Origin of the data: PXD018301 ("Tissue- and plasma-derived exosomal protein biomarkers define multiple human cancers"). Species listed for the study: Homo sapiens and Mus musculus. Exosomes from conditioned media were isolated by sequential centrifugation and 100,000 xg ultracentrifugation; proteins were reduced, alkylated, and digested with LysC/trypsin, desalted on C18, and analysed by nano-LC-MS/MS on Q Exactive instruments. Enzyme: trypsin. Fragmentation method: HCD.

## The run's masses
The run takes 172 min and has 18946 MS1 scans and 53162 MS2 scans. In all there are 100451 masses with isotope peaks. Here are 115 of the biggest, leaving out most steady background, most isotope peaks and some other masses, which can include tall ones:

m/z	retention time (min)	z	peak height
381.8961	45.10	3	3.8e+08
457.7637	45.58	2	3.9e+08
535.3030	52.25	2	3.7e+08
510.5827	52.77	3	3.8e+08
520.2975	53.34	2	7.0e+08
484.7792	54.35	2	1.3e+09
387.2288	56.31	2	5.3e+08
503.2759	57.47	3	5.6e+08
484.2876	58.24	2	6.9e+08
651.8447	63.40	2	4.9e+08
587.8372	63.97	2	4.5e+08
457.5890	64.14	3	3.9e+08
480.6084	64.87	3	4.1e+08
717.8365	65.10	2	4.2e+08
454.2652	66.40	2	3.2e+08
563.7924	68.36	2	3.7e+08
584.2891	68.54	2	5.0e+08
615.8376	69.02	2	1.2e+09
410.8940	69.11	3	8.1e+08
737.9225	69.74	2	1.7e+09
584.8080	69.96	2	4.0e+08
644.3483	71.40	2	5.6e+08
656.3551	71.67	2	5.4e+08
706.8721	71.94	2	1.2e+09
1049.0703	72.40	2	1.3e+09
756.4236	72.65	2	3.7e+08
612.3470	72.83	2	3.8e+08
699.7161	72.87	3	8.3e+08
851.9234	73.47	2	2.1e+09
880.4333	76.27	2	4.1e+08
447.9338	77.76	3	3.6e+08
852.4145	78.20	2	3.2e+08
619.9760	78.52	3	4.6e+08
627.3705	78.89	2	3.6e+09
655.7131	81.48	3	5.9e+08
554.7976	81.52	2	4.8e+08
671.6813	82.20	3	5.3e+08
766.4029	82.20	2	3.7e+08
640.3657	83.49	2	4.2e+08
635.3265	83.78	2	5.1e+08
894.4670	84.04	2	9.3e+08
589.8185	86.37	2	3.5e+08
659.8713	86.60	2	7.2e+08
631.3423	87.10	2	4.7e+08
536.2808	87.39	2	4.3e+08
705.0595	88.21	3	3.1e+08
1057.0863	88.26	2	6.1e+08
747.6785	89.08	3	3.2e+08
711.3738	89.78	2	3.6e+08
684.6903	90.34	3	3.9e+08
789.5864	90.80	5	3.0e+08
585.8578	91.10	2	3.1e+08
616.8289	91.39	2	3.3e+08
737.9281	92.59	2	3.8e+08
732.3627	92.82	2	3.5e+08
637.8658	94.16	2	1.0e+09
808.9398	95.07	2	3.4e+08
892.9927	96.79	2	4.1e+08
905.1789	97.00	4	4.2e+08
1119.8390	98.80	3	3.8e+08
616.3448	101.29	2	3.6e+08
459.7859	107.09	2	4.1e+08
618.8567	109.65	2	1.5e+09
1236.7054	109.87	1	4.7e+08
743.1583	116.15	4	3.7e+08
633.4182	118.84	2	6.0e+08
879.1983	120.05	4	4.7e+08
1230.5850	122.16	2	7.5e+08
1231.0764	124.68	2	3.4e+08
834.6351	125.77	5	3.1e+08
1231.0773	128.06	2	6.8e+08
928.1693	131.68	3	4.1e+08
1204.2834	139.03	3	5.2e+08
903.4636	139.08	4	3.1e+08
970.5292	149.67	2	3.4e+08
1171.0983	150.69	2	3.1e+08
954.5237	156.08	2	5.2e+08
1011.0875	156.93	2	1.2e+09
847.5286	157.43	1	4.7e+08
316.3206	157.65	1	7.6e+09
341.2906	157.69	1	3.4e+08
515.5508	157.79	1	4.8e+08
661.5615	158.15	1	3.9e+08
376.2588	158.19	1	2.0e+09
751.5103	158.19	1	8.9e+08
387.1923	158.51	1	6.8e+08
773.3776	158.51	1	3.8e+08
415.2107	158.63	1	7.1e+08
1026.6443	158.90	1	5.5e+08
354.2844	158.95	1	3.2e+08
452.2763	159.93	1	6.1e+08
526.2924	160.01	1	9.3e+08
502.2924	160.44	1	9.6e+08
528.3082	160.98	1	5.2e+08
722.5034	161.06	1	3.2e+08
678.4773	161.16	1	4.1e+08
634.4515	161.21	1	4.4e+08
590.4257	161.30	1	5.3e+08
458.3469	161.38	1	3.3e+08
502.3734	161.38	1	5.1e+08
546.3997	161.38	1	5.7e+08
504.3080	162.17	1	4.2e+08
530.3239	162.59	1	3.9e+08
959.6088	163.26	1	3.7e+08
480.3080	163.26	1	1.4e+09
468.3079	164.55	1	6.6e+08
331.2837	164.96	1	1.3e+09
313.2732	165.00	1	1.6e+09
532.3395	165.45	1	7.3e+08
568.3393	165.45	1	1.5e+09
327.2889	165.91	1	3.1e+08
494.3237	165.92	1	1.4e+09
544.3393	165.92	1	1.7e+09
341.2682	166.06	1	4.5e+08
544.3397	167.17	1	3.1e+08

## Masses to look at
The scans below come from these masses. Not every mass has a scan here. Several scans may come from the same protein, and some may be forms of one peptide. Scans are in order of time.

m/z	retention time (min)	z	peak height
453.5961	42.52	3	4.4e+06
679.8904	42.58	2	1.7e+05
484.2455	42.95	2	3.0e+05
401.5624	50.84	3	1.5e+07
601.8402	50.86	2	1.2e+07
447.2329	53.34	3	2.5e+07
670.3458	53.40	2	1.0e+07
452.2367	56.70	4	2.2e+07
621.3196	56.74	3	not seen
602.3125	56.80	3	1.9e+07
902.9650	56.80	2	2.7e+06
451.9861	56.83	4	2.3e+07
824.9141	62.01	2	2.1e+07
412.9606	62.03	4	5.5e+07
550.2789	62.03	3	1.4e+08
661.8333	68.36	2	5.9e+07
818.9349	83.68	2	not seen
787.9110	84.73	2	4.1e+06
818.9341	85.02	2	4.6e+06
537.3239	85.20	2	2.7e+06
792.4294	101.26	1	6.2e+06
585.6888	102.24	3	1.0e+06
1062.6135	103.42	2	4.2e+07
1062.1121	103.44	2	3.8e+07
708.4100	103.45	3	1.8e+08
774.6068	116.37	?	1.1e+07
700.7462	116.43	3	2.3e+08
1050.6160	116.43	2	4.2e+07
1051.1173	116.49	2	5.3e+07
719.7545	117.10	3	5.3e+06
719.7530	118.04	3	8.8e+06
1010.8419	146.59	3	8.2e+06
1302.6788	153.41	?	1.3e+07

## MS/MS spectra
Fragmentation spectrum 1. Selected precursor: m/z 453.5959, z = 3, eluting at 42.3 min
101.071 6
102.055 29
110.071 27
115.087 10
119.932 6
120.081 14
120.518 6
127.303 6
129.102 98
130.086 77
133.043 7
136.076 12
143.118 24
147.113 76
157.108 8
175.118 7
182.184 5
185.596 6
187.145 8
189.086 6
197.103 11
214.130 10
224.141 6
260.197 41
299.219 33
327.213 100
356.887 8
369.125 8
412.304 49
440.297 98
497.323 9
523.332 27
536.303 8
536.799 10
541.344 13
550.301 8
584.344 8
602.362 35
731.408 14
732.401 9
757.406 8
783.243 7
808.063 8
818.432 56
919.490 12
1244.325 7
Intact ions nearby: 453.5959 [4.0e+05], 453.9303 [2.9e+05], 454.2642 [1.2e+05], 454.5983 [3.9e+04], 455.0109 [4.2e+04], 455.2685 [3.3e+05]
Fragment annotation: 102.055 = Imm-E | 129.102 = y1-H2O | 130.086 = y1-NH3 | 147.113 = y1 | 189.086 = internal TS | 197.103 = b2-NH3 | 214.130 = b2 | 260.197 = y2 | 299.219 = a3 | 327.213 = b3 | 412.304 = a4 | 440.297 = b4 | 523.332 = b5-H2O | 541.344 = b5 | 550.301 = b10²⁺ | 584.344 = y5-H2O | 602.362 = y5 | 731.408 = y6 | 757.406 = b7 | 818.432 = y7 | 919.490 = y8
Best hit: RGLLTSEGREIK [firm, 99%]
Source protein: Gag-Pol polyprotein (A0A240FAT1)

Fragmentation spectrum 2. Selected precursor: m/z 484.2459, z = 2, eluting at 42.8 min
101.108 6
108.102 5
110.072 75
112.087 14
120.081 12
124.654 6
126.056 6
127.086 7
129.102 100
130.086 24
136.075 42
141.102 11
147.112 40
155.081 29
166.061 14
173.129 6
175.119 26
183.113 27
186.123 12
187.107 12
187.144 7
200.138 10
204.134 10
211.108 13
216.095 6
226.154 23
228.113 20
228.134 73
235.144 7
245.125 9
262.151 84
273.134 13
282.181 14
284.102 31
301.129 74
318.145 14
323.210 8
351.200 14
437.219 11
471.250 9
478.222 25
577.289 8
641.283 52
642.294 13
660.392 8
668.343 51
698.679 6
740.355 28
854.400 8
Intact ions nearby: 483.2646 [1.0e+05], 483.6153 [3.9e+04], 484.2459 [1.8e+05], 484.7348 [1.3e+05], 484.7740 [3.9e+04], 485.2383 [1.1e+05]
Fragment annotation: 112.087 = Imm-R-NH3 | 136.075 = Imm-Y | 175.119 = y1 | 200.138 = a2 | 211.108 = b2-NH3 | 228.134 = b2 | 245.125 = y2-NH3 | 262.151 = y2 | 478.222 = y4 | 641.283 = y5 | 740.355 = y6 | 854.400 = y7
Best hit: LNVYTDSR [firm, 99%]
Source protein: Gag-Pol polyprotein (A0A240FAT1)

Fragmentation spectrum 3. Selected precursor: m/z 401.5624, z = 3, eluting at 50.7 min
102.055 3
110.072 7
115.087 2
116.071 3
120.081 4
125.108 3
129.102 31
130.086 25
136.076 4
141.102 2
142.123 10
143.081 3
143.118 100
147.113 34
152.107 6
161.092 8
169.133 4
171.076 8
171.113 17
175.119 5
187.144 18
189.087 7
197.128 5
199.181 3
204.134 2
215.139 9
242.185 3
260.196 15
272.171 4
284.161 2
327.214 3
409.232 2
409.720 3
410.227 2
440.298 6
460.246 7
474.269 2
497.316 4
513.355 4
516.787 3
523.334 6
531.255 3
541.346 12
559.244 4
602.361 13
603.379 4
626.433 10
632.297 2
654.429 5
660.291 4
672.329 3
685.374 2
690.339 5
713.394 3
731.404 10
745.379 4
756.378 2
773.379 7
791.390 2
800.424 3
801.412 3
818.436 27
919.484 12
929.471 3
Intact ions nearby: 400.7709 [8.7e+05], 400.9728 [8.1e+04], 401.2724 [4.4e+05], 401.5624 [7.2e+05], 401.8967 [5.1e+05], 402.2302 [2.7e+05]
Relative to scan 1, the neutral mass is about 156.10 Da lighter. The peaks in common include scan 1's y1, y2, y5, y6, y7 and y8. Shifted by that mass: that scan's b3 to 171.113 (b2 here).
Fragment annotation: 102.055 = Imm-E | 129.102 = y1-H2O | 130.086 = y1-NH3 | 143.118 = a2 | 147.113 = y1 | 161.092 = internal TS-CO | 171.076 = internal TS-H2O | 171.113 = b2 | 187.144 = internal LT-CO | 189.087 = internal TS | 197.128 = internal LT-H2O | 215.139 = internal LT | 242.185 = y2-H2O | 260.196 = y2 | 409.720 = y7²⁺ | 460.246 = y8²⁺ | 516.787 = y9²⁺ | 602.361 = y5 | 713.394 = y6-H2O | 731.404 = y6 | 800.424 = y7-H2O | 801.412 = y7-NH3 | 818.436 = y7 | 919.484 = y8
Best hit: GLLTSEGREIK [firm, 99%]
Source protein: Gag-Pol polyprotein (A0A240FAT1)

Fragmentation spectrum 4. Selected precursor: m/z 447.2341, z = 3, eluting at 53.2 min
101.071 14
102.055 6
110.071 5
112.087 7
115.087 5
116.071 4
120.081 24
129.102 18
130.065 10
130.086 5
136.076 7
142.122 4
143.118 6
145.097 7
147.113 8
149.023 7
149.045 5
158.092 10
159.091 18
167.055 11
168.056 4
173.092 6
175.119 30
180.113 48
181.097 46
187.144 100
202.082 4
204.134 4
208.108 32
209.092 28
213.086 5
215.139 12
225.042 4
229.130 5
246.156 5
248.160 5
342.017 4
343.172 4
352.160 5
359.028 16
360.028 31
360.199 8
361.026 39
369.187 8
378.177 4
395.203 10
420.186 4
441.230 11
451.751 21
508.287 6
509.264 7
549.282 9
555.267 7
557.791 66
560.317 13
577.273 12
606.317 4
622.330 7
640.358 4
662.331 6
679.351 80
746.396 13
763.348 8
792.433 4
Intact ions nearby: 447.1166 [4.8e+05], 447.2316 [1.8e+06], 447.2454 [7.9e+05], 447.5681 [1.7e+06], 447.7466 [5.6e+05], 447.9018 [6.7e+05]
Fragment annotation: 101.071 = a1 | 112.087 = Imm-R-NH3 | 158.092 = y1-NH3 | 159.091 = Imm-W | 175.119 = y1 | 208.108 = b2-H2O | 209.092 = b2-NH3 | 229.130 = y2-NH3 | 246.156 = y2 | 343.172 = y3-NH3 | 360.199 = y3 | 369.187 = internal PDR | 420.186 = b4-H2O | 441.230 = precursor-H2O³⁺ | 451.751 = y7²⁺ | 509.264 = y8²⁺ | 549.282 = y9-NH3²⁺ | 555.267 = internal PDRW | 557.791 = y9²⁺ | 560.317 = y5 | 577.273 = b5-NH3 | 606.317 = y10²⁺ | 746.396 = y6 | 763.348 = b6-NH3
Best hit: QPPDRWLSNAR [tentative, 50%]; alternatively QPPDRWISNAR [tentative, 50%]
Source protein: Gag-Pol polyprotein (A0A240FAT1)

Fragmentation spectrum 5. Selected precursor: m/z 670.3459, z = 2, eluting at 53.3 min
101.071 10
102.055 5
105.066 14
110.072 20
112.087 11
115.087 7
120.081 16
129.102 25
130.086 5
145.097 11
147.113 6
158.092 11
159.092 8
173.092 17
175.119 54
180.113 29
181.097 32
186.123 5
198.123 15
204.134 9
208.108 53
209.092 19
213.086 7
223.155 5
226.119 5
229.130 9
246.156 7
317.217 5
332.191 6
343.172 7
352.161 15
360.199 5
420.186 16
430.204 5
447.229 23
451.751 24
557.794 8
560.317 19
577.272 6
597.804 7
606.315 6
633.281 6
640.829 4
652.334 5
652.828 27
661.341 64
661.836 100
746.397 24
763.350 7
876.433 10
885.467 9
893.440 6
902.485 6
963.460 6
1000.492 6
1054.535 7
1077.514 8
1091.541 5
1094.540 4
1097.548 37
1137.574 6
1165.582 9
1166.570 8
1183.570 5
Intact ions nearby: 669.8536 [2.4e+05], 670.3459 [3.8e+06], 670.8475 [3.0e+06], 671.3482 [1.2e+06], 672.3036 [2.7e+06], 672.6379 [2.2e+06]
Fragment annotation: 101.071 = a1 | 112.087 = Imm-R-NH3 | 158.092 = y1-NH3 | 159.092 = Imm-W | 175.119 = y1 | 198.123 = a2 | 208.108 = b2-H2O | 209.092 = b2-NH3 | 213.086 = internal PD | 226.119 = b2 | 229.130 = y2-NH3 | 246.156 = y2 | 343.172 = y3-NH3 | 360.199 = y3 | 420.186 = b4-H2O | 430.204 = y4-NH3 | 447.229 = y4 | 451.751 = y7²⁺ | 557.794 = y9²⁺ | 560.317 = y5 | 577.272 = b5-NH3 | 597.804 = y10-NH3²⁺ | 606.315 = y10²⁺ | 661.341 = precursor-H2O²⁺ | 661.836 = precursor-NH3²⁺ | 746.397 = y6 | 763.350 = b6-NH3 | 876.433 = b7-NH3 | 885.467 = y7-NH3 | 902.485 = y7 | 963.460 = b8-NH3 | 1000.492 = y8-NH3 | 1077.514 = b9-NH3 | 1094.540 = b9 | 1097.548 = y9-NH3 | 1137.574 = a10 | 1165.582 = b10
Best hit: QPPDRWLSNAR [tentative, 50%]; alternatively QPPDRWISNAR [tentative, 50%]
Source protein: Gag-Pol polyprotein (A0A240FAT1)

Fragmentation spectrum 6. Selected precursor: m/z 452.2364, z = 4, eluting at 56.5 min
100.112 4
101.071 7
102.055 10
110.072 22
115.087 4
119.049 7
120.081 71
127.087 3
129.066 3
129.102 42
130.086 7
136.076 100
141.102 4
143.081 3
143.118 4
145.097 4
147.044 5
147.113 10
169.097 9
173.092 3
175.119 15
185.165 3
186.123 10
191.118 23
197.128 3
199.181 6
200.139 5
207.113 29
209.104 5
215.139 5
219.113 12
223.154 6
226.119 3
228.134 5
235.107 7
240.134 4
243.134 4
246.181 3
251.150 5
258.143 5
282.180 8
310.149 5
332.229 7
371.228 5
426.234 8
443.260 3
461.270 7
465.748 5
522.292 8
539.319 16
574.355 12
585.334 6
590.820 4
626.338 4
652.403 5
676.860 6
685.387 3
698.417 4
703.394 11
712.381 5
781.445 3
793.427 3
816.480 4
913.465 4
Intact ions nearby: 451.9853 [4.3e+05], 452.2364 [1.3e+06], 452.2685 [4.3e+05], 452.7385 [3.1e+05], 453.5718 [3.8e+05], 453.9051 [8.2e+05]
Fragment annotation: 102.055 = Imm-E | 110.072 = Imm-H | 120.081 = Imm-F | 136.076 = Imm-Y | 145.097 = internal AT-CO | 173.092 = internal AT | 175.119 = y1 | 191.118 = internal AF-CO | 207.113 = a2 | 209.104 = internal AH | 215.139 = internal EI-CO | 219.113 = internal AF | 223.154 = internal HI-CO | 235.107 = b2 | 243.134 = internal EI | 251.150 = internal HI | 310.149 = internal TAH | 465.748 = y7²⁺ | 522.292 = y8²⁺ | 590.820 = y9²⁺ | 626.338 = y10²⁺ | 676.860 = y11²⁺ | 712.381 = y12²⁺ | 793.427 = y6 | 913.465 = y7-NH3
Best hit: YAFATAHIHGEIYRR via the M+1 peak [firm, 99%]
Source protein: Gag-Pol polyprotein (A0A240FAT1)

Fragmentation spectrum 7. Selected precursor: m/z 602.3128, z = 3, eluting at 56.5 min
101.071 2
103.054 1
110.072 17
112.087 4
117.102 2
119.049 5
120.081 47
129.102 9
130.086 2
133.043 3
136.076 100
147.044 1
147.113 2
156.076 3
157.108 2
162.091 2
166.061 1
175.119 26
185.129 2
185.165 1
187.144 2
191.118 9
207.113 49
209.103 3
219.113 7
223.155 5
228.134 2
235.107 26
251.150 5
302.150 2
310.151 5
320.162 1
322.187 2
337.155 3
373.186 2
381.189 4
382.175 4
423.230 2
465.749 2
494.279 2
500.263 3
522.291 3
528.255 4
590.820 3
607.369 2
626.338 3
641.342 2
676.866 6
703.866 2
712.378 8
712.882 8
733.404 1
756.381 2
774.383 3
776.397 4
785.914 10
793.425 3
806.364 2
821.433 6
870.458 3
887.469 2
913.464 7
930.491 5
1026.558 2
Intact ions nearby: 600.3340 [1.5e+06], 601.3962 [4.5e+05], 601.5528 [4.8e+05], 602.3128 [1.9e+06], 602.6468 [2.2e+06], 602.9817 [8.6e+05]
Fragment annotation: 110.072 = Imm-H | 112.087 = Imm-R-NH3 | 120.081 = Imm-F | 136.076 = Imm-Y | 157.108 = y1-H2O | 175.119 = y1 | 191.118 = internal AF-CO | 207.113 = a2 | 209.103 = internal AH | 219.113 = internal AF | 223.155 = internal HI-CO | 235.107 = b2 | 251.150 = internal HI | 302.150 = internal FAT-H2O | 310.151 = internal TAH | 320.162 = internal FAT | 322.187 = internal AHI | 381.189 = internal ATAH | 382.175 = b3 | 465.749 = y7²⁺ | 494.279 = y3 | 522.291 = y8²⁺ | 590.820 = y9²⁺ | 607.369 = y4 | 626.338 = y10²⁺ | 676.866 = y11²⁺ | 703.866 = y12-NH3²⁺ | 712.378 = y12²⁺ | 712.882 = y12²⁺ M+1 | 776.397 = y6-NH3 | 785.914 = y13²⁺ | 793.425 = y6 | 821.433 = y14²⁺ | 913.464 = y7-NH3 | 930.491 = y7
Best hit: YAFATAHIHGEIYRR [firm, 99%]
Source protein: Gag-Pol polyprotein (A0A240FAT1)

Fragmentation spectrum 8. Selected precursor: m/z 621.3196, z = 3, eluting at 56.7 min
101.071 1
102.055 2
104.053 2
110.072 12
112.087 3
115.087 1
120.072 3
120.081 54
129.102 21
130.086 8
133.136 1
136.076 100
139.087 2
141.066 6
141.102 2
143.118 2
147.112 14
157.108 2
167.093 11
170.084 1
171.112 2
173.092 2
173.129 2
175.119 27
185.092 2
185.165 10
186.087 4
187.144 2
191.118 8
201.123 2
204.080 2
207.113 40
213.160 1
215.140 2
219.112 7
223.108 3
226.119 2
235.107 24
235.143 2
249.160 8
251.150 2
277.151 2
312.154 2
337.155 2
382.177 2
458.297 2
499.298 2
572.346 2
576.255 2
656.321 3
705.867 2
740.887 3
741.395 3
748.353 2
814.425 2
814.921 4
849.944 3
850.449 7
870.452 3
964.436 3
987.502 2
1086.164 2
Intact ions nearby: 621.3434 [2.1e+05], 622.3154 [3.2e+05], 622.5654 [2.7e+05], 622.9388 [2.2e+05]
Fragment annotation: 110.072 = Imm-H | 112.087 = Imm-R-NH3 | 120.081 = Imm-F | 136.076 = Imm-Y | 157.108 = y1-H2O | 173.092 = internal AT | 175.119 = y1 | 191.118 = internal AF-CO | 207.113 = a2 | 219.112 = internal AF | 235.107 = b2 | 251.150 = internal HI | 382.177 = b3 | 740.887 = y12²⁺ | 741.395 = y12²⁺ M+1 | 814.425 = y13²⁺ | 814.921 = y13²⁺ M+1 | 849.944 = y14²⁺ | 850.449 = y6 | 987.502 = y7
Best hit: YAFATAHIHGE(+57.02)IYRR [speculative, 30%]
Source protein: Gag-Pol polyprotein (A0A240FAT1), if the peptide is right

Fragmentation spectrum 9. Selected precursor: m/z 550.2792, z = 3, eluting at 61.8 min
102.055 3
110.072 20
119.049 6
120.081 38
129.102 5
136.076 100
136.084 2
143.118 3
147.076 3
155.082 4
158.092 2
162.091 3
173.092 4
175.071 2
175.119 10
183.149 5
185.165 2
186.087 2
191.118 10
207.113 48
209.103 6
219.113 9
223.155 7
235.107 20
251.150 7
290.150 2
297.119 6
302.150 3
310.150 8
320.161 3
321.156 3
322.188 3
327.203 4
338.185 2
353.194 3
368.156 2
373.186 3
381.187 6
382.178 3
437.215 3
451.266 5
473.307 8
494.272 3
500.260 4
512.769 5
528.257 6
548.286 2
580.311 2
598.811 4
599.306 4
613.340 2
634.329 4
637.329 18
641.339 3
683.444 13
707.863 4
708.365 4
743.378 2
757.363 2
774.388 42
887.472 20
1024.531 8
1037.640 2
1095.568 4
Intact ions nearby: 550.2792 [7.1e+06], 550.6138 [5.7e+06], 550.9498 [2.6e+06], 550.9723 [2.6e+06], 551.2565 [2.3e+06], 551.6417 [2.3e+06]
Against scan 7, this peptide measures about 156.10 Da lighter. Recurring here: scan 7's b2, b3 and y1. Moved by the same mass, divided by the ion's charge: that scan's y3 to 338.185 (y2 here), y4 to 451.266 (y3 here), y6 to 637.329 (y5 here), y7 to 774.388 (y6 here), y9²⁺ to 512.769 (y8²⁺ here).
Fragment annotation: 102.055 = Imm-E | 110.072 = Imm-H | 120.081 = Imm-F | 136.076 = Imm-Y | 155.082 = internal AT-H2O | 158.092 = y1-NH3 | 173.092 = internal AT | 175.119 = y1 | 191.118 = internal AF-CO | 207.113 = a2 | 209.103 = internal AH | 219.113 = internal AF | 223.155 = internal HI-CO | 235.107 = b2 | 251.150 = internal HI | 290.150 = internal AFA | 302.150 = internal FAT-H2O | 310.150 = internal TAH | 320.161 = internal FAT | 321.156 = y2-NH3 | 322.188 = internal AHI | 338.185 = y2 | 381.187 = internal ATAH | 382.178 = b3 | 437.215 = internal IHGE | 451.266 = y3 | 512.769 = y8²⁺ | 548.286 = y9²⁺ | 580.311 = y4 | 598.811 = y10²⁺ | 634.329 = y11²⁺ | 637.329 = y5 | 707.863 = y12²⁺ | 708.365 = y12²⁺ M+1 | 743.378 = y13²⁺ | 757.363 = y6-NH3 | 774.388 = y6 | 887.472 = y7 | 1024.531 = y8 | 1095.568 = y9
Best hit: YAFATAHIHGEIYR [firm, 99%]
Source protein: Gag-Pol polyprotein (A0A240FAT1)

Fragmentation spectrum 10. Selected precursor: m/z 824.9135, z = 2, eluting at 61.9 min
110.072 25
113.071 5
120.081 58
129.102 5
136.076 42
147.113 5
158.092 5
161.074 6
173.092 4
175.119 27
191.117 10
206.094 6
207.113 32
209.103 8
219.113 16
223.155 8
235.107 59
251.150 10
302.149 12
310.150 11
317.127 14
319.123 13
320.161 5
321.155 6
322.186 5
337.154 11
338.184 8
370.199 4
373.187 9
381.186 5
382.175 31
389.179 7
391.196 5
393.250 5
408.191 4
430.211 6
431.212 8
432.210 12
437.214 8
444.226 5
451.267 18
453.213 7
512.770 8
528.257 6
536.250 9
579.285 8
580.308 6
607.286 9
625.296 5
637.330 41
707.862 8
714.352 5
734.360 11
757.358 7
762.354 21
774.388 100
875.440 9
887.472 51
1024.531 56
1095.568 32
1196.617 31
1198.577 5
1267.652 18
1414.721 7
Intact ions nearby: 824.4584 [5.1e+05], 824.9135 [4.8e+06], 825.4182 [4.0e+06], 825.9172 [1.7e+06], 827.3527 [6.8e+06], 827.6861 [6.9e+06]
The same neutral mass as scan 9, in a different charge state and at about the same time. Shared peaks include that scan's y4, y5, y6, y7, y8, y8²⁺, y9 and y12²⁺.
Fragment annotation: 110.072 = Imm-H | 120.081 = Imm-F | 136.076 = Imm-Y | 158.092 = y1-NH3 | 173.092 = internal AT | 175.119 = y1 | 191.117 = internal AF-CO | 207.113 = a2 | 209.103 = internal AH | 219.113 = internal AF | 223.155 = internal HI-CO | 235.107 = b2 | 251.150 = internal HI | 302.149 = internal FAT-H2O | 310.150 = internal TAH | 320.161 = internal FAT | 321.155 = y2-NH3 | 322.186 = internal AHI | 338.184 = y2 | 381.186 = internal ATAH | 382.175 = b3 | 391.196 = internal AFAT | 437.214 = internal IHGE | 451.267 = y3 | 453.213 = b4 | 512.770 = y8²⁺ | 536.250 = b5-H2O | 580.308 = y4 | 607.286 = b6-H2O | 625.296 = b6 | 637.330 = y5 | 707.862 = y12²⁺ | 734.360 = a7 | 757.358 = y6-NH3 | 762.354 = b7 | 774.388 = y6 | 875.440 = b8 | 887.472 = y7 | 1024.531 = y8 | 1095.568 = y9 | 1196.617 = y10 | 1267.652 = y11 | 1414.721 = y12
Best hit: YAFATAHIHGEIYR [firm, 99%]
Source protein: Gag-Pol polyprotein (A0A240FAT1)

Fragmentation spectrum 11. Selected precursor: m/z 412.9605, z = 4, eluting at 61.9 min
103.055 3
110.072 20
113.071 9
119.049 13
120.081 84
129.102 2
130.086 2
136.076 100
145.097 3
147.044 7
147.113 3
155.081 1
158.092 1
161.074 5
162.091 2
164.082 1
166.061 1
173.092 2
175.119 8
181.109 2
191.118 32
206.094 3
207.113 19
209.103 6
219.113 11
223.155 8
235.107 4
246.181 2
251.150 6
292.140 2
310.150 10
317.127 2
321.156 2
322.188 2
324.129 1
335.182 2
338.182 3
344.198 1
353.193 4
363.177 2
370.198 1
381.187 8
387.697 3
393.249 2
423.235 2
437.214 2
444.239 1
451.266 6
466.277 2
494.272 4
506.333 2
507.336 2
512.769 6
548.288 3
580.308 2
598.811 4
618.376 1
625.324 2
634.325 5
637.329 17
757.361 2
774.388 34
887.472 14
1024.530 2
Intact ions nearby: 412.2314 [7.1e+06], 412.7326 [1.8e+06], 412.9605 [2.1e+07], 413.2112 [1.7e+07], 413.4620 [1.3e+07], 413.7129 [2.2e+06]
The same neutral mass as scan 10, at another charge and at about the same time. Shared peaks include scan 10's y2, y3, y4, y5, y6, y7, y8 and y8²⁺.
Fragment annotation: 110.072 = Imm-H | 120.081 = Imm-F | 136.076 = Imm-Y | 145.097 = internal AT-CO | 155.081 = internal AT-H2O | 158.092 = y1-NH3 | 173.092 = internal AT | 175.119 = y1 | 181.109 = internal AH-CO | 191.118 = internal AF-CO | 207.113 = a2 | 209.103 = internal AH | 219.113 = internal AF | 223.155 = internal HI-CO | 235.107 = b2 | 251.150 = internal HI | 292.140 = internal TAH-H2O | 310.150 = internal TAH | 321.156 = y2-NH3 | 322.188 = internal AHI | 324.129 = internal HGE | 338.182 = y2 | 381.187 = internal ATAH | 387.697 = y6²⁺ | 423.235 = internal TAHI | 437.214 = internal IHGE | 444.239 = y7²⁺ | 451.266 = y3 | 512.769 = y8²⁺ | 548.288 = y9²⁺ | 580.308 = y4 | 598.811 = y10²⁺ | 625.324 = y11-H2O²⁺ | 634.325 = y11²⁺ | 637.329 = y5 | 757.361 = y6-NH3 | 774.388 = y6 | 887.472 = y7 | 1024.530 = y8
Best hit: YAFATAHIHGEIYR [firm, 99%]
Source protein: Gag-Pol polyprotein (A0A240FAT1)

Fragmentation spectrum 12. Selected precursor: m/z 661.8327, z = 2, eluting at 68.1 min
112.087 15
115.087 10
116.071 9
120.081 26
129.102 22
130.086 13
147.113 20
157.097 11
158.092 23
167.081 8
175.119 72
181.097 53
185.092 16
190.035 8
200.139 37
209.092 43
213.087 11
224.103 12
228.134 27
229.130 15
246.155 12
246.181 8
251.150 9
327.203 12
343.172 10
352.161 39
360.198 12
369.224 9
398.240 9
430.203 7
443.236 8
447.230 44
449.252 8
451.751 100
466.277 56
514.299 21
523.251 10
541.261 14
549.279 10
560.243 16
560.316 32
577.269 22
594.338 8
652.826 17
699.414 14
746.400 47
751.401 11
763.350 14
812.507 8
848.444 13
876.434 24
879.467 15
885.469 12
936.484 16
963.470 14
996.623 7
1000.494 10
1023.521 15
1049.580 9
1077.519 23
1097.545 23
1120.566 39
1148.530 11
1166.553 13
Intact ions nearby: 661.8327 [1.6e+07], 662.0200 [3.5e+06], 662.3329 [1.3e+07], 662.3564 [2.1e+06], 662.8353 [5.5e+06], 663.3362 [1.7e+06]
Fragment annotation: 112.087 = Imm-R-NH3 | 158.092 = y1-NH3 | 175.119 = y1 | 181.097 = a2 | 185.092 = internal PD-CO | 209.092 = b2 | 213.087 = internal PD | 229.130 = y2-NH3 | 246.155 = y2 | 343.172 = y3-NH3 | 360.198 = y3 | 430.203 = y4-NH3 | 443.236 = y7-NH3²⁺ | 447.230 = y4 | 451.751 = y7²⁺ | 549.279 = y9-NH3²⁺ | 560.243 = b5-NH3 | 560.316 = y5 | 577.269 = b5 | 652.826 = precursor-H2O²⁺ | 746.400 = y6 | 763.350 = b6 | 848.444 = a7 | 876.434 = b7 | 885.469 = y7-NH3 | 963.470 = b8 | 1000.494 = y8-NH3 | 1077.519 = b9 | 1097.545 = y9-NH3
Best hit: (-17.03)-QPPDRWLSNAR [tentative, 50%]; alternatively (-17.03)-QPPDRWISNAR [tentative, 50%]
Source protein: Gag-Pol polyprotein (A0A240FAT1)

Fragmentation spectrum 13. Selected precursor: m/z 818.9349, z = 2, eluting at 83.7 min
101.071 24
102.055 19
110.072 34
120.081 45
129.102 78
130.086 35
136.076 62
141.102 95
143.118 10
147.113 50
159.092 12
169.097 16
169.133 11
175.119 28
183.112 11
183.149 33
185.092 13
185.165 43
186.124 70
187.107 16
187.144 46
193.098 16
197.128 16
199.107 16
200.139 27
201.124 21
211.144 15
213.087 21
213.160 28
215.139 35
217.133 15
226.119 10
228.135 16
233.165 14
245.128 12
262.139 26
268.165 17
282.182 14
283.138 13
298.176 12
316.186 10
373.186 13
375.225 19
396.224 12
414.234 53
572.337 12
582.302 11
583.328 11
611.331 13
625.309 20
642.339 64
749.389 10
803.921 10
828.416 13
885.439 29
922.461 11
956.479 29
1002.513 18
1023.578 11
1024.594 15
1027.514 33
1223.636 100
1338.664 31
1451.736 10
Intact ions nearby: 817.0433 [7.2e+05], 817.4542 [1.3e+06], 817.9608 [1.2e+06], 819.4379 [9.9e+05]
Fragment annotation: 159.092 = Imm-W | 175.119 = y1 | 186.124 = b1 | 268.165 = internal PVA | 282.182 = b2-NH3 | 396.224 = b3-H2O | 414.234 = b3 | 582.302 = internal PVAAGW | 625.309 = y5-NH3 | 642.339 = y5 | 828.416 = y6 | 885.439 = y7 | 956.479 = y8 | 1027.514 = y9 | 1223.636 = y11 | 1338.664 = y12 | 1451.736 = y13
Best hit: (+57.02)-KLDPVAAGWPPC(+57.02)LR [tentative, 55%]; alternatively K(+57.02)LDPVAAGWPPC(+57.02)LR [speculative, 35%]
Source protein: Gag-Pol polyprotein (A0A240FAT1)

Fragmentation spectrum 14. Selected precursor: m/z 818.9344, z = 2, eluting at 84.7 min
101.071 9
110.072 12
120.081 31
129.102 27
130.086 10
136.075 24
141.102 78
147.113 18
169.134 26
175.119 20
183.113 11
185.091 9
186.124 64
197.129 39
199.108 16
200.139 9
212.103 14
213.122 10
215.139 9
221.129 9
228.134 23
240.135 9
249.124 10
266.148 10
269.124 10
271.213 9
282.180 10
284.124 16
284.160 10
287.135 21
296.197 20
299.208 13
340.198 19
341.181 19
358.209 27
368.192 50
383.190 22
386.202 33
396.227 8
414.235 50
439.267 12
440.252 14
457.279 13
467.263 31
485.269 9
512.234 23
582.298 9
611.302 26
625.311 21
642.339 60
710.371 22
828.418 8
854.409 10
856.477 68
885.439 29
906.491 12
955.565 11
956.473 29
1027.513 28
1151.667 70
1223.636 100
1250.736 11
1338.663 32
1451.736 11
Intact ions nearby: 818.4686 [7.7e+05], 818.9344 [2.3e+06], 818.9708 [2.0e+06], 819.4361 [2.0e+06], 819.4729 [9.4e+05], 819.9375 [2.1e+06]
Fragment annotation: 175.119 = y1 | 186.124 = b1 | 271.213 = a2 | 282.180 = b2-NH3 | 299.208 = b2 | 383.190 = internal DPVA | 396.227 = b3-H2O | 414.235 = b3 | 625.311 = y5-NH3 | 642.339 = y5 | 828.418 = y6 | 885.439 = y7 | 956.473 = y8 | 1027.513 = y9 | 1223.636 = y11 | 1338.663 = y12 | 1451.736 = y13
Best hit: (+57.02)-KLDPVAAGWPPC(+57.02)LR [tentative, 45%]; alternatively K(+57.02)LDPVAAGWPPC(+57.02)LR [tentative, 40%]
Source protein: Gag-Pol polyprotein (A0A240FAT1)

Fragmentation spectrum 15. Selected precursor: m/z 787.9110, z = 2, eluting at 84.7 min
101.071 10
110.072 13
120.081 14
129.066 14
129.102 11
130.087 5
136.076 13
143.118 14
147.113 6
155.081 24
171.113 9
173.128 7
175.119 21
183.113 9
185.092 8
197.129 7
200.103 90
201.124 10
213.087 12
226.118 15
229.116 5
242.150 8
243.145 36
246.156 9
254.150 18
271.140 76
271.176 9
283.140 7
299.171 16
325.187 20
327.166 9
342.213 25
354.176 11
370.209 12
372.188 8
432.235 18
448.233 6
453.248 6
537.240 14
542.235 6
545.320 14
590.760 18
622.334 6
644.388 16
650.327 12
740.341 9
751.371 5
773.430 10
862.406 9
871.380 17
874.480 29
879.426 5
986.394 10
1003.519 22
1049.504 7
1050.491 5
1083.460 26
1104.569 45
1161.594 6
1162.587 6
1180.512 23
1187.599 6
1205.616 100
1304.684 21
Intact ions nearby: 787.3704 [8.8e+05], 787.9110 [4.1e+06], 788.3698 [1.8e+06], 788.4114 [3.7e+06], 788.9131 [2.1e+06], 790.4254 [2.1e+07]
Fragment annotation: 101.071 = a2 | 129.066 = b2 | 143.118 = internal AV-CO | 171.113 = internal AV | 173.128 = internal VT-CO | 175.119 = y1 | 183.113 = internal VT-H2O | 200.103 = b3 | 201.124 = internal VT | 229.116 = internal EV | 242.150 = internal AAV | 243.145 = a4 | 246.156 = y2 | 271.140 = b4 | 299.171 = internal GAAV | 342.213 = a5 | 370.209 = b5 | 432.235 = y3 | 453.248 = b6-H2O | 545.320 = y4 | 644.388 = y5 | 773.430 = y6 | 874.480 = y7 | 1003.519 = y8 | 1104.569 = y9 | 1187.599 = y10-H2O | 1205.616 = y10 | 1304.684 = y11
Best hit: AGAAVTTETEVIWAR [firm, 99%]
Source protein: Gag-Pol polyprotein (A0A240FAT1)

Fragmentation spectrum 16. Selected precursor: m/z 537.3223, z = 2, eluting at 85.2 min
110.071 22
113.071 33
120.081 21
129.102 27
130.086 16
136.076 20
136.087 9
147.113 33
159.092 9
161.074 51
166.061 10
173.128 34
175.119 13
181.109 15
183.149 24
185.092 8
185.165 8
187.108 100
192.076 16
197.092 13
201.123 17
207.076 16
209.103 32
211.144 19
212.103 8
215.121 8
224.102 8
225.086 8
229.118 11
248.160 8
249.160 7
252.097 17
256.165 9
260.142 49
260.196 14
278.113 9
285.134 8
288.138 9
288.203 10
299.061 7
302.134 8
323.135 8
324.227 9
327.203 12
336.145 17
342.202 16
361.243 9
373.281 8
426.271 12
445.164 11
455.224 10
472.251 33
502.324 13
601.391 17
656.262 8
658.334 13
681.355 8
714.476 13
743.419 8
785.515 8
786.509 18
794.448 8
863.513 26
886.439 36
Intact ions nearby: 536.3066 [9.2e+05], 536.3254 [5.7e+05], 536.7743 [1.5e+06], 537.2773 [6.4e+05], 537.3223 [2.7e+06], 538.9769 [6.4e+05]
Fragment annotation: 129.102 = y1-H2O | 130.086 = y1-NH3 | 147.113 = y1 | 161.074 = a1 | 248.160 = y2 | 260.142 = a2 | 288.138 = b2 | 361.243 = y3 | 786.509 = y8
Best hit: (+57.02)-MVAAIAVLTK [speculative, 30%]; alternatively M(+57.02)VAAIAVLTK [speculative, 5%]
Source protein: Gag-Pol polyprotein (A0A240FAT1), if the peptide is right

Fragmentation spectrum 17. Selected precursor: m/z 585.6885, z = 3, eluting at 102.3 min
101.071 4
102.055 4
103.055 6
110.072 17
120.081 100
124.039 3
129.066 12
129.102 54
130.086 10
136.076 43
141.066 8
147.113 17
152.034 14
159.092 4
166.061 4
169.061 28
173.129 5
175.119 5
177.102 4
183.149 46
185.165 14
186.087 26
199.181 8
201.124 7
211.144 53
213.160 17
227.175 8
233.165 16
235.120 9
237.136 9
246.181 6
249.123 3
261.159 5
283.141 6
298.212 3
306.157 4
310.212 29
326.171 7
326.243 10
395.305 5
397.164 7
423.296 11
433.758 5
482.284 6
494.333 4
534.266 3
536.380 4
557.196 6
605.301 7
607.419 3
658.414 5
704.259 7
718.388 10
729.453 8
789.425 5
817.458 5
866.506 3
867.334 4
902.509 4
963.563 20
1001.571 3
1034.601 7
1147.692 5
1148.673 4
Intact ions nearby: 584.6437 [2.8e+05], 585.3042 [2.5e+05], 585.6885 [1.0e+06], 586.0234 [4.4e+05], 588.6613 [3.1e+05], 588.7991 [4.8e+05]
Fragment annotation: 101.071 = Imm-Q | 102.055 = Imm-E | 110.072 = Imm-H | 129.102 = y1-H2O | 130.086 = y1-NH3 | 147.113 = y1 | 169.061 = b2-NH3 | 186.087 = b2 | 246.181 = y2 | 283.141 = b3 | 298.212 = internal ILA | 306.157 = internal APH | 310.212 = internal PLV | 326.243 = internal LVI | 423.296 = internal PLVI | 433.758 = y8²⁺ | 482.284 = y9²⁺ | 534.266 = internal PHAVE | 536.380 = internal PLVIL | 605.301 = internal PHAVEA | 607.419 = internal PLVILA | 658.414 = y6 | 729.453 = y7 | 866.506 = y8 | 963.563 = y9 | 1034.601 = y10 | 1147.692 = y11
Best hit: GQPLVILAPHAVEALVK [firm, 99%]
Source protein: Gag-Pol polyprotein (A0A240FAT1)

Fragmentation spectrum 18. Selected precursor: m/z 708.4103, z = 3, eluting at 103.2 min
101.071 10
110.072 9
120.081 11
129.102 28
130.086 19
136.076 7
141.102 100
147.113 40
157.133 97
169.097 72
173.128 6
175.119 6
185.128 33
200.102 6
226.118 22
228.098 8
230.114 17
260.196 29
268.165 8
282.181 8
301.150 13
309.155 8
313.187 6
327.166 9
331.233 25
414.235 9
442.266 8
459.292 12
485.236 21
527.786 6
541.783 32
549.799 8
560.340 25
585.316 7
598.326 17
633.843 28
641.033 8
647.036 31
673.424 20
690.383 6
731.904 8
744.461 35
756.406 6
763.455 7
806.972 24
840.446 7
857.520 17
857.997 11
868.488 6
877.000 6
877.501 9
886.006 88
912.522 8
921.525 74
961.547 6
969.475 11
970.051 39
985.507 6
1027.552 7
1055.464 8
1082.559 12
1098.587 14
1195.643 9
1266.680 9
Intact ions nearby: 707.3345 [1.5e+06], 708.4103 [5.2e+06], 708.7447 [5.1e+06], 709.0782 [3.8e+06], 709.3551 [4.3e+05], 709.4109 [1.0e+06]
Fragment annotation: 101.071 = Imm-Q | 129.102 = y1-H2O | 130.086 = y1-NH3 | 141.102 = internal PA-CO | 147.113 = y1 | 157.133 = a2 | 169.097 = internal PA | 185.128 = b2 | 200.102 = internal AQ | 226.118 = internal PAG | 230.114 = internal TQ | 260.196 = y2 | 282.181 = b3 | 301.150 = internal TQA | 313.187 = internal QAL | 327.166 = internal PAGT | 331.233 = y3 | 414.235 = internal ALTQ | 442.266 = y4-NH3 | 459.292 = y4 | 485.236 = internal PAGTSA | 560.340 = y5 | 633.843 = b13²⁺ | 647.036 = y19³⁺ | 673.424 = y6 | 690.383 = b14²⁺ | 744.461 = y7 | 763.455 = y14²⁺ | 806.972 = y15²⁺ | 877.000 = y17-H2O²⁺ | 877.501 = y17-NH3²⁺ | 886.006 = y17²⁺ | 912.522 = y18-H2O²⁺ | 921.525 = y18²⁺ | 961.547 = y19-NH3²⁺ | 970.051 = y19²⁺ | 1266.680 = b13
Best hit: ALPAGTSAQRAELIALTQALK [firm, 98%]
Source protein: Gag-Pol polyprotein (A0A240FAT1)

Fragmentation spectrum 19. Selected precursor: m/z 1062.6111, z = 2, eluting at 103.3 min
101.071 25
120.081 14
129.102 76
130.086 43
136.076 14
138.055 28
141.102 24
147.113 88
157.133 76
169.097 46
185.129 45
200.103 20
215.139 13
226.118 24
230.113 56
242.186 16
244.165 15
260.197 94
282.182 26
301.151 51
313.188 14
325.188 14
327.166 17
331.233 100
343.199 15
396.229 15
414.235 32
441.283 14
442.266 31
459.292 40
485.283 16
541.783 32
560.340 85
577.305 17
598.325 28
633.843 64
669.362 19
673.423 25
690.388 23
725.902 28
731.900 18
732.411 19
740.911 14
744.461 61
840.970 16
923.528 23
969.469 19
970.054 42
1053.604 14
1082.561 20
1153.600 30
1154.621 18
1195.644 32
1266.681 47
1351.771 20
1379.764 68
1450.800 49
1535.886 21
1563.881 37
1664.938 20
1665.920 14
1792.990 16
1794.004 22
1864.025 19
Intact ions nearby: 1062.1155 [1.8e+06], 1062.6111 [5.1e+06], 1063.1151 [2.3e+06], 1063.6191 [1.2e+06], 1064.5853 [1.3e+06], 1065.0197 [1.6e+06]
Fragment annotation: 101.071 = Imm-Q | 129.102 = y1-H2O | 130.086 = y1-NH3 | 141.102 = internal PA-CO | 147.113 = y1 | 157.133 = a2 | 169.097 = internal PA | 185.129 = b2 | 200.103 = internal AQ | 215.139 = internal LT | 226.118 = internal PAG | 230.113 = internal TQ | 242.186 = y2-H2O | 260.197 = y2 | 282.182 = b3 | 301.151 = internal TQA | 313.188 = internal QAL | 325.188 = internal LTQ-H2O | 327.166 = internal PAGT | 331.233 = y3 | 343.199 = internal LTQ | 414.235 = internal ALTQ | 441.283 = y4-H2O | 442.266 = y4-NH3 | 459.292 = y4 | 560.340 = y5 | 577.305 = b12²⁺ | 598.325 = b7 | 633.843 = b13²⁺ | 669.362 = b8 | 673.423 = y6 | 690.388 = b14²⁺ | 725.902 = b15²⁺ | 744.461 = y7 | 970.054 = y19²⁺ | 1053.604 = precursor-NH3²⁺ | 1153.600 = b12 | 1266.681 = b13 | 1351.771 = a14 | 1379.764 = b14 | 1450.800 = b15 | 1535.886 = a16 | 1563.881 = b16 | 1664.938 = b17 | 1792.990 = b18 | 1794.004 = b18 M+1 | 1864.025 = b19
Best hit: ALPAGTSAQRAELIALTQALK via the M+1 peak [firm, 98%]
Source protein: Gag-Pol polyprotein (A0A240FAT1)

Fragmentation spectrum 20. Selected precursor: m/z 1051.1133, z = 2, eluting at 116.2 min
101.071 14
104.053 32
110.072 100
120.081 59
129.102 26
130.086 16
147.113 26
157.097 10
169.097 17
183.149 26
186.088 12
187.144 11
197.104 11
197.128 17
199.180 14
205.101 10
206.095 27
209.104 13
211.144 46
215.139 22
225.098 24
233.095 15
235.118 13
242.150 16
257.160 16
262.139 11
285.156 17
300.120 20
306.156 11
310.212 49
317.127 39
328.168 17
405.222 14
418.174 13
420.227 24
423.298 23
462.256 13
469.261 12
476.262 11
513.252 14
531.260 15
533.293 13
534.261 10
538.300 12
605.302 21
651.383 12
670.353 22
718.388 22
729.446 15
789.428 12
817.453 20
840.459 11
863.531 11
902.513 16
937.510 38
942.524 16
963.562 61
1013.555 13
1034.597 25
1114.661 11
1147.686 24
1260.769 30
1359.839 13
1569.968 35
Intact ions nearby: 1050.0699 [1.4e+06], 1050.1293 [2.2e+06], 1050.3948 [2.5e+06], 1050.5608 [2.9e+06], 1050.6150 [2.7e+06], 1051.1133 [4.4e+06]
Fragment annotation: 101.071 = Imm-Q | 104.053 = Imm-M | 110.072 = Imm-H | 129.102 = y1-H2O | 130.086 = y1-NH3 | 147.113 = y1 | 187.144 = a2 | 197.128 = b2-H2O | 215.139 = b2 | 306.156 = internal APH | 310.212 = internal PLV | 317.127 = internal MGQ | 328.168 = b3-H2O | 405.222 = internal PHAV | 418.174 = internal TMGQ | 423.298 = internal PLVI | 513.252 = b5-H2O | 531.260 = b5 | 605.302 = internal PHAVEA | 729.446 = y7 | 840.459 = b8 | 963.562 = y9 | 1034.597 = y10 | 1147.686 = y11 | 1260.769 = y12 | 1359.839 = y13 | 1569.968 = y15
Best hit: LTMGQPLVILAPHAVEALVK via the M+1 peak [good, 90%]
Source protein: Gag-Pol polyprotein (A0A240FAT1)

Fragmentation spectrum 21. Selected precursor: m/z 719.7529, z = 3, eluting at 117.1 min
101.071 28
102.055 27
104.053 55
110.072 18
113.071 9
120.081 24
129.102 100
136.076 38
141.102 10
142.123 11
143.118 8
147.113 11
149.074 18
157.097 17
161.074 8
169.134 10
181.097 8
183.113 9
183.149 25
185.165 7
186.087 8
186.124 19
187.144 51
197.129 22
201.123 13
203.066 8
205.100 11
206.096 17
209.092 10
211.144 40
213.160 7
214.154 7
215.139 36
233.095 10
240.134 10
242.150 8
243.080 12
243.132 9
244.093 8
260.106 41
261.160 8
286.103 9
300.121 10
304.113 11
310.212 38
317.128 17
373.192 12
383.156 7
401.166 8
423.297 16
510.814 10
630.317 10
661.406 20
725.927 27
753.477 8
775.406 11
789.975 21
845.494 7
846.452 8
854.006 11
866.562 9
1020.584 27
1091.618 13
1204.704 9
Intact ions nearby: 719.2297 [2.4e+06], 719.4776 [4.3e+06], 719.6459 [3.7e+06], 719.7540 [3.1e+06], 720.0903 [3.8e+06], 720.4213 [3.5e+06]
Fragment annotation: 101.071 = Imm-Q | 102.055 = Imm-E | 104.053 = Imm-M | 110.072 = Imm-H | 129.102 = y1-H2O | 147.113 = y1 | 187.144 = a2 | 197.129 = b2-H2O | 215.139 = b2 | 310.212 = internal PLV | 317.128 = internal MGQ | 423.297 = internal PLVI | 1020.584 = y9 | 1091.618 = y10 | 1204.704 = y11
Best hit: LTMGQPLVILAPH(+57.02)AVEALVK [speculative, 25%]; alternatively LTMGQPLVILAPHAVE(+57.02)ALVK [speculative, 10%]
Source protein: Gag-Pol polyprotein (A0A240FAT1), if the peptide is right

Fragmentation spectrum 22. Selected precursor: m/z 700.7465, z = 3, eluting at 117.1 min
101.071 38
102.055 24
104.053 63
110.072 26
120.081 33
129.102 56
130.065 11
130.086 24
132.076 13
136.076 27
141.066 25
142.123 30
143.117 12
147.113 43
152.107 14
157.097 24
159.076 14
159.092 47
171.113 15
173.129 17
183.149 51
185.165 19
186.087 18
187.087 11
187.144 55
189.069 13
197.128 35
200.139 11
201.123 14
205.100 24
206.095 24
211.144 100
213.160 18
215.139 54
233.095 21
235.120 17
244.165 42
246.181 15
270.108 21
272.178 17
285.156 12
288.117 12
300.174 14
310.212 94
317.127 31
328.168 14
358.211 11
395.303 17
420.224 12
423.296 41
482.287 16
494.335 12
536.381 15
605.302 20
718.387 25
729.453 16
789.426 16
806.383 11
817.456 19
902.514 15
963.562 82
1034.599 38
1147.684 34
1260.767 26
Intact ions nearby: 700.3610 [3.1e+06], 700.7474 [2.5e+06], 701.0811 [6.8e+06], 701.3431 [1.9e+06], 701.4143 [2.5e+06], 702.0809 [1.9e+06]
Relative to scan 17, this peptide measures about 345.17 Da heavier. The peaks in common include that scan's y1, y2, y7, y9, y9²⁺, y10 and y11.
Fragment annotation: 101.071 = Imm-Q | 102.055 = Imm-E | 104.053 = Imm-M | 110.072 = Imm-H | 129.102 = y1-H2O | 130.086 = y1-NH3 | 147.113 = y1 | 187.144 = a2 | 197.128 = b2-H2O | 215.139 = b2 | 246.181 = y2 | 310.212 = internal PLV | 317.127 = internal MGQ | 328.168 = b3-H2O | 423.296 = internal PLVI | 482.287 = y9²⁺ | 536.381 = internal PLVIL | 605.302 = internal PHAVEA | 729.453 = y7 | 963.562 = y9 | 1034.599 = y10 | 1147.684 = y11 | 1260.767 = y12
Best hit: LTMGQPLVILAPHAVEALVK [good, 90%]
Source protein: Gag-Pol polyprotein (A0A240FAT1)

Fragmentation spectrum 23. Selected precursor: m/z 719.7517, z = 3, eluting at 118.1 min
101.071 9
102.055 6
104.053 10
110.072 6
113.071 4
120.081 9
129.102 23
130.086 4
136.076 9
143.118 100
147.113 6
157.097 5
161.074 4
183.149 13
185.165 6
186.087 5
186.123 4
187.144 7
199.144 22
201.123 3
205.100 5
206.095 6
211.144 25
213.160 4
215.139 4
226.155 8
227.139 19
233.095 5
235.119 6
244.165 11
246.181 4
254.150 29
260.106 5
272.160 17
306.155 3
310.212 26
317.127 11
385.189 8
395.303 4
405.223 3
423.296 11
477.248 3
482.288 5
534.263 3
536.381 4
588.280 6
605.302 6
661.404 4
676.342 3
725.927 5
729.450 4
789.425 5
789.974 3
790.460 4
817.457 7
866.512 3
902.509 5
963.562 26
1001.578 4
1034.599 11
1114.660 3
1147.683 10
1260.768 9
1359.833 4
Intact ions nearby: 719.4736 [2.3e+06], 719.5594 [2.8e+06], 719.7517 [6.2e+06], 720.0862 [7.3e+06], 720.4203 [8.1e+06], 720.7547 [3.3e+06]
Compared with scan 22, the neutral mass is about 57.02 Da heavier. Recurring here: scan 22's y1, y2, y7, y9, y9²⁺, y10, y11 and y12. Moved by the same mass: scan 22's b2 to 272.160.
Fragment annotation: 101.071 = Imm-Q | 102.055 = Imm-E | 104.053 = Imm-M | 110.072 = Imm-H | 129.102 = y1-H2O | 130.086 = y1-NH3 | 143.118 = a1 | 147.113 = y1 | 183.149 = internal PL-CO | 185.165 = internal LV-CO | 186.087 = internal GQ | 205.100 = internal TM-CO | 211.144 = internal PL | 213.160 = internal LV | 233.095 = internal TM | 235.119 = internal PH | 244.165 = a2 | 246.181 = y2 | 254.150 = b2-H2O | 272.160 = b2 | 306.155 = internal APH | 310.212 = internal PLV | 317.127 = internal MGQ | 385.189 = b3-H2O | 405.223 = internal PHAV | 423.296 = internal PLVI | 482.288 = y9²⁺ | 534.263 = internal PHAVE | 536.381 = internal PLVIL | 588.280 = b5 | 605.302 = internal PHAVEA | 729.450 = y7 | 866.512 = y8 | 963.562 = y9 | 1034.599 = y10 | 1147.683 = y11 | 1260.768 = y12 | 1359.833 = y13
Best hit: (+57.02)-LTMGQPLVILAPHAVEALVK [fair, 75%]
Source protein: Gag-Pol polyprotein (A0A240FAT1), if the peptide is right

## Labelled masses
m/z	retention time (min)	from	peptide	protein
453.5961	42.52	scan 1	RGLLTSEGREIK	Gag-Pol polyprotein (A0A240FAT1)
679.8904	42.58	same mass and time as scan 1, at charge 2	RGLLTSEGREIK	Gag-Pol polyprotein (A0A240FAT1)
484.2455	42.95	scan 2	LNVYTDSR	Gag-Pol polyprotein (A0A240FAT1)
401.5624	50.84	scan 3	GLLTSEGREIK	Gag-Pol polyprotein (A0A240FAT1)
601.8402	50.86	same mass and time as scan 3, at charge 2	GLLTSEGREIK	Gag-Pol polyprotein (A0A240FAT1)
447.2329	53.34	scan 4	QPPDRWLSNAR (I or L uncertain)	Gag-Pol polyprotein (A0A240FAT1)
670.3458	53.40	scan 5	QPPDRWLSNAR (I or L uncertain)	Gag-Pol polyprotein (A0A240FAT1)
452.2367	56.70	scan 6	YAFATAHIHGEIYRR via the M+1 peak	Gag-Pol polyprotein (A0A240FAT1)
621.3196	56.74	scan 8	YAFATAHIHGE(+57.02)IYRR (only a guess)	Gag-Pol polyprotein (A0A240FAT1), if the peptide is right
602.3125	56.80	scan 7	YAFATAHIHGEIYRR	Gag-Pol polyprotein (A0A240FAT1)
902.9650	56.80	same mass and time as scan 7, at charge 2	YAFATAHIHGEIYRR	Gag-Pol polyprotein (A0A240FAT1)
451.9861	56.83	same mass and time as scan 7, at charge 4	YAFATAHIHGEIYRR	Gag-Pol polyprotein (A0A240FAT1)
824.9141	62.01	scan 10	YAFATAHIHGEIYR	Gag-Pol polyprotein (A0A240FAT1)
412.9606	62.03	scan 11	YAFATAHIHGEIYR	Gag-Pol polyprotein (A0A240FAT1)
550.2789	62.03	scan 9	YAFATAHIHGEIYR	Gag-Pol polyprotein (A0A240FAT1)
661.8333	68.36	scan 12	(-17.03)-QPPDRWLSNAR (I or L uncertain)	Gag-Pol polyprotein (A0A240FAT1)
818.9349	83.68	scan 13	(+57.02)-KLDPVAAGWPPC(+57.02)LR (site uncertain)	Gag-Pol polyprotein (A0A240FAT1)
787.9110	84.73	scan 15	AGAAVTTETEVIWAR	Gag-Pol polyprotein (A0A240FAT1)
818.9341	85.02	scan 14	(+57.02)-KLDPVAAGWPPC(+57.02)LR (site uncertain)	Gag-Pol polyprotein (A0A240FAT1)
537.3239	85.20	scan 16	(+57.02)-MVAAIAVLTK (only a guess)	Gag-Pol polyprotein (A0A240FAT1), if the peptide is right
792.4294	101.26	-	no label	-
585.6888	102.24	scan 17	GQPLVILAPHAVEALVK	Gag-Pol polyprotein (A0A240FAT1)
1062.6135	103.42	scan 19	ALPAGTSAQRAELIALTQALK via the M+1 peak	Gag-Pol polyprotein (A0A240FAT1)
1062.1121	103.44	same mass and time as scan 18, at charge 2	ALPAGTSAQRAELIALTQALK	Gag-Pol polyprotein (A0A240FAT1)
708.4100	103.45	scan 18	ALPAGTSAQRAELIALTQALK	Gag-Pol polyprotein (A0A240FAT1)
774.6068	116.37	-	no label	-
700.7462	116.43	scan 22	LTMGQPLVILAPHAVEALVK	Gag-Pol polyprotein (A0A240FAT1)
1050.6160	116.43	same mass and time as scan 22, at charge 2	LTMGQPLVILAPHAVEALVK	Gag-Pol polyprotein (A0A240FAT1)
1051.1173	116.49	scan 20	LTMGQPLVILAPHAVEALVK via the M+1 peak	Gag-Pol polyprotein (A0A240FAT1)
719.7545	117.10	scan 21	LTMGQPLVILAPH(+57.02)AVEALVK (only a guess)	Gag-Pol polyprotein (A0A240FAT1), if the peptide is right
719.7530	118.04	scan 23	(+57.02)-LTMGQPLVILAPHAVEALVK (uncertain)	Gag-Pol polyprotein (A0A240FAT1), if the peptide is right
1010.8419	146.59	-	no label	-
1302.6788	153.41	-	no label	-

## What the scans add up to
- Scans 1, 2, 3, 4, 5, 6, 7, 9, 10, 11, 12, 13, 14, 15, 17, 18, 19, 20 and 22: 11 peptides of Gag-Pol polyprotein (A0A240FAT1). These scans cover residues 1056-1069, 1084-1114, 1194-1229 and 1236-1270 of its 1734 residues. Scans 8, 16, 21 and 23 may belong here too.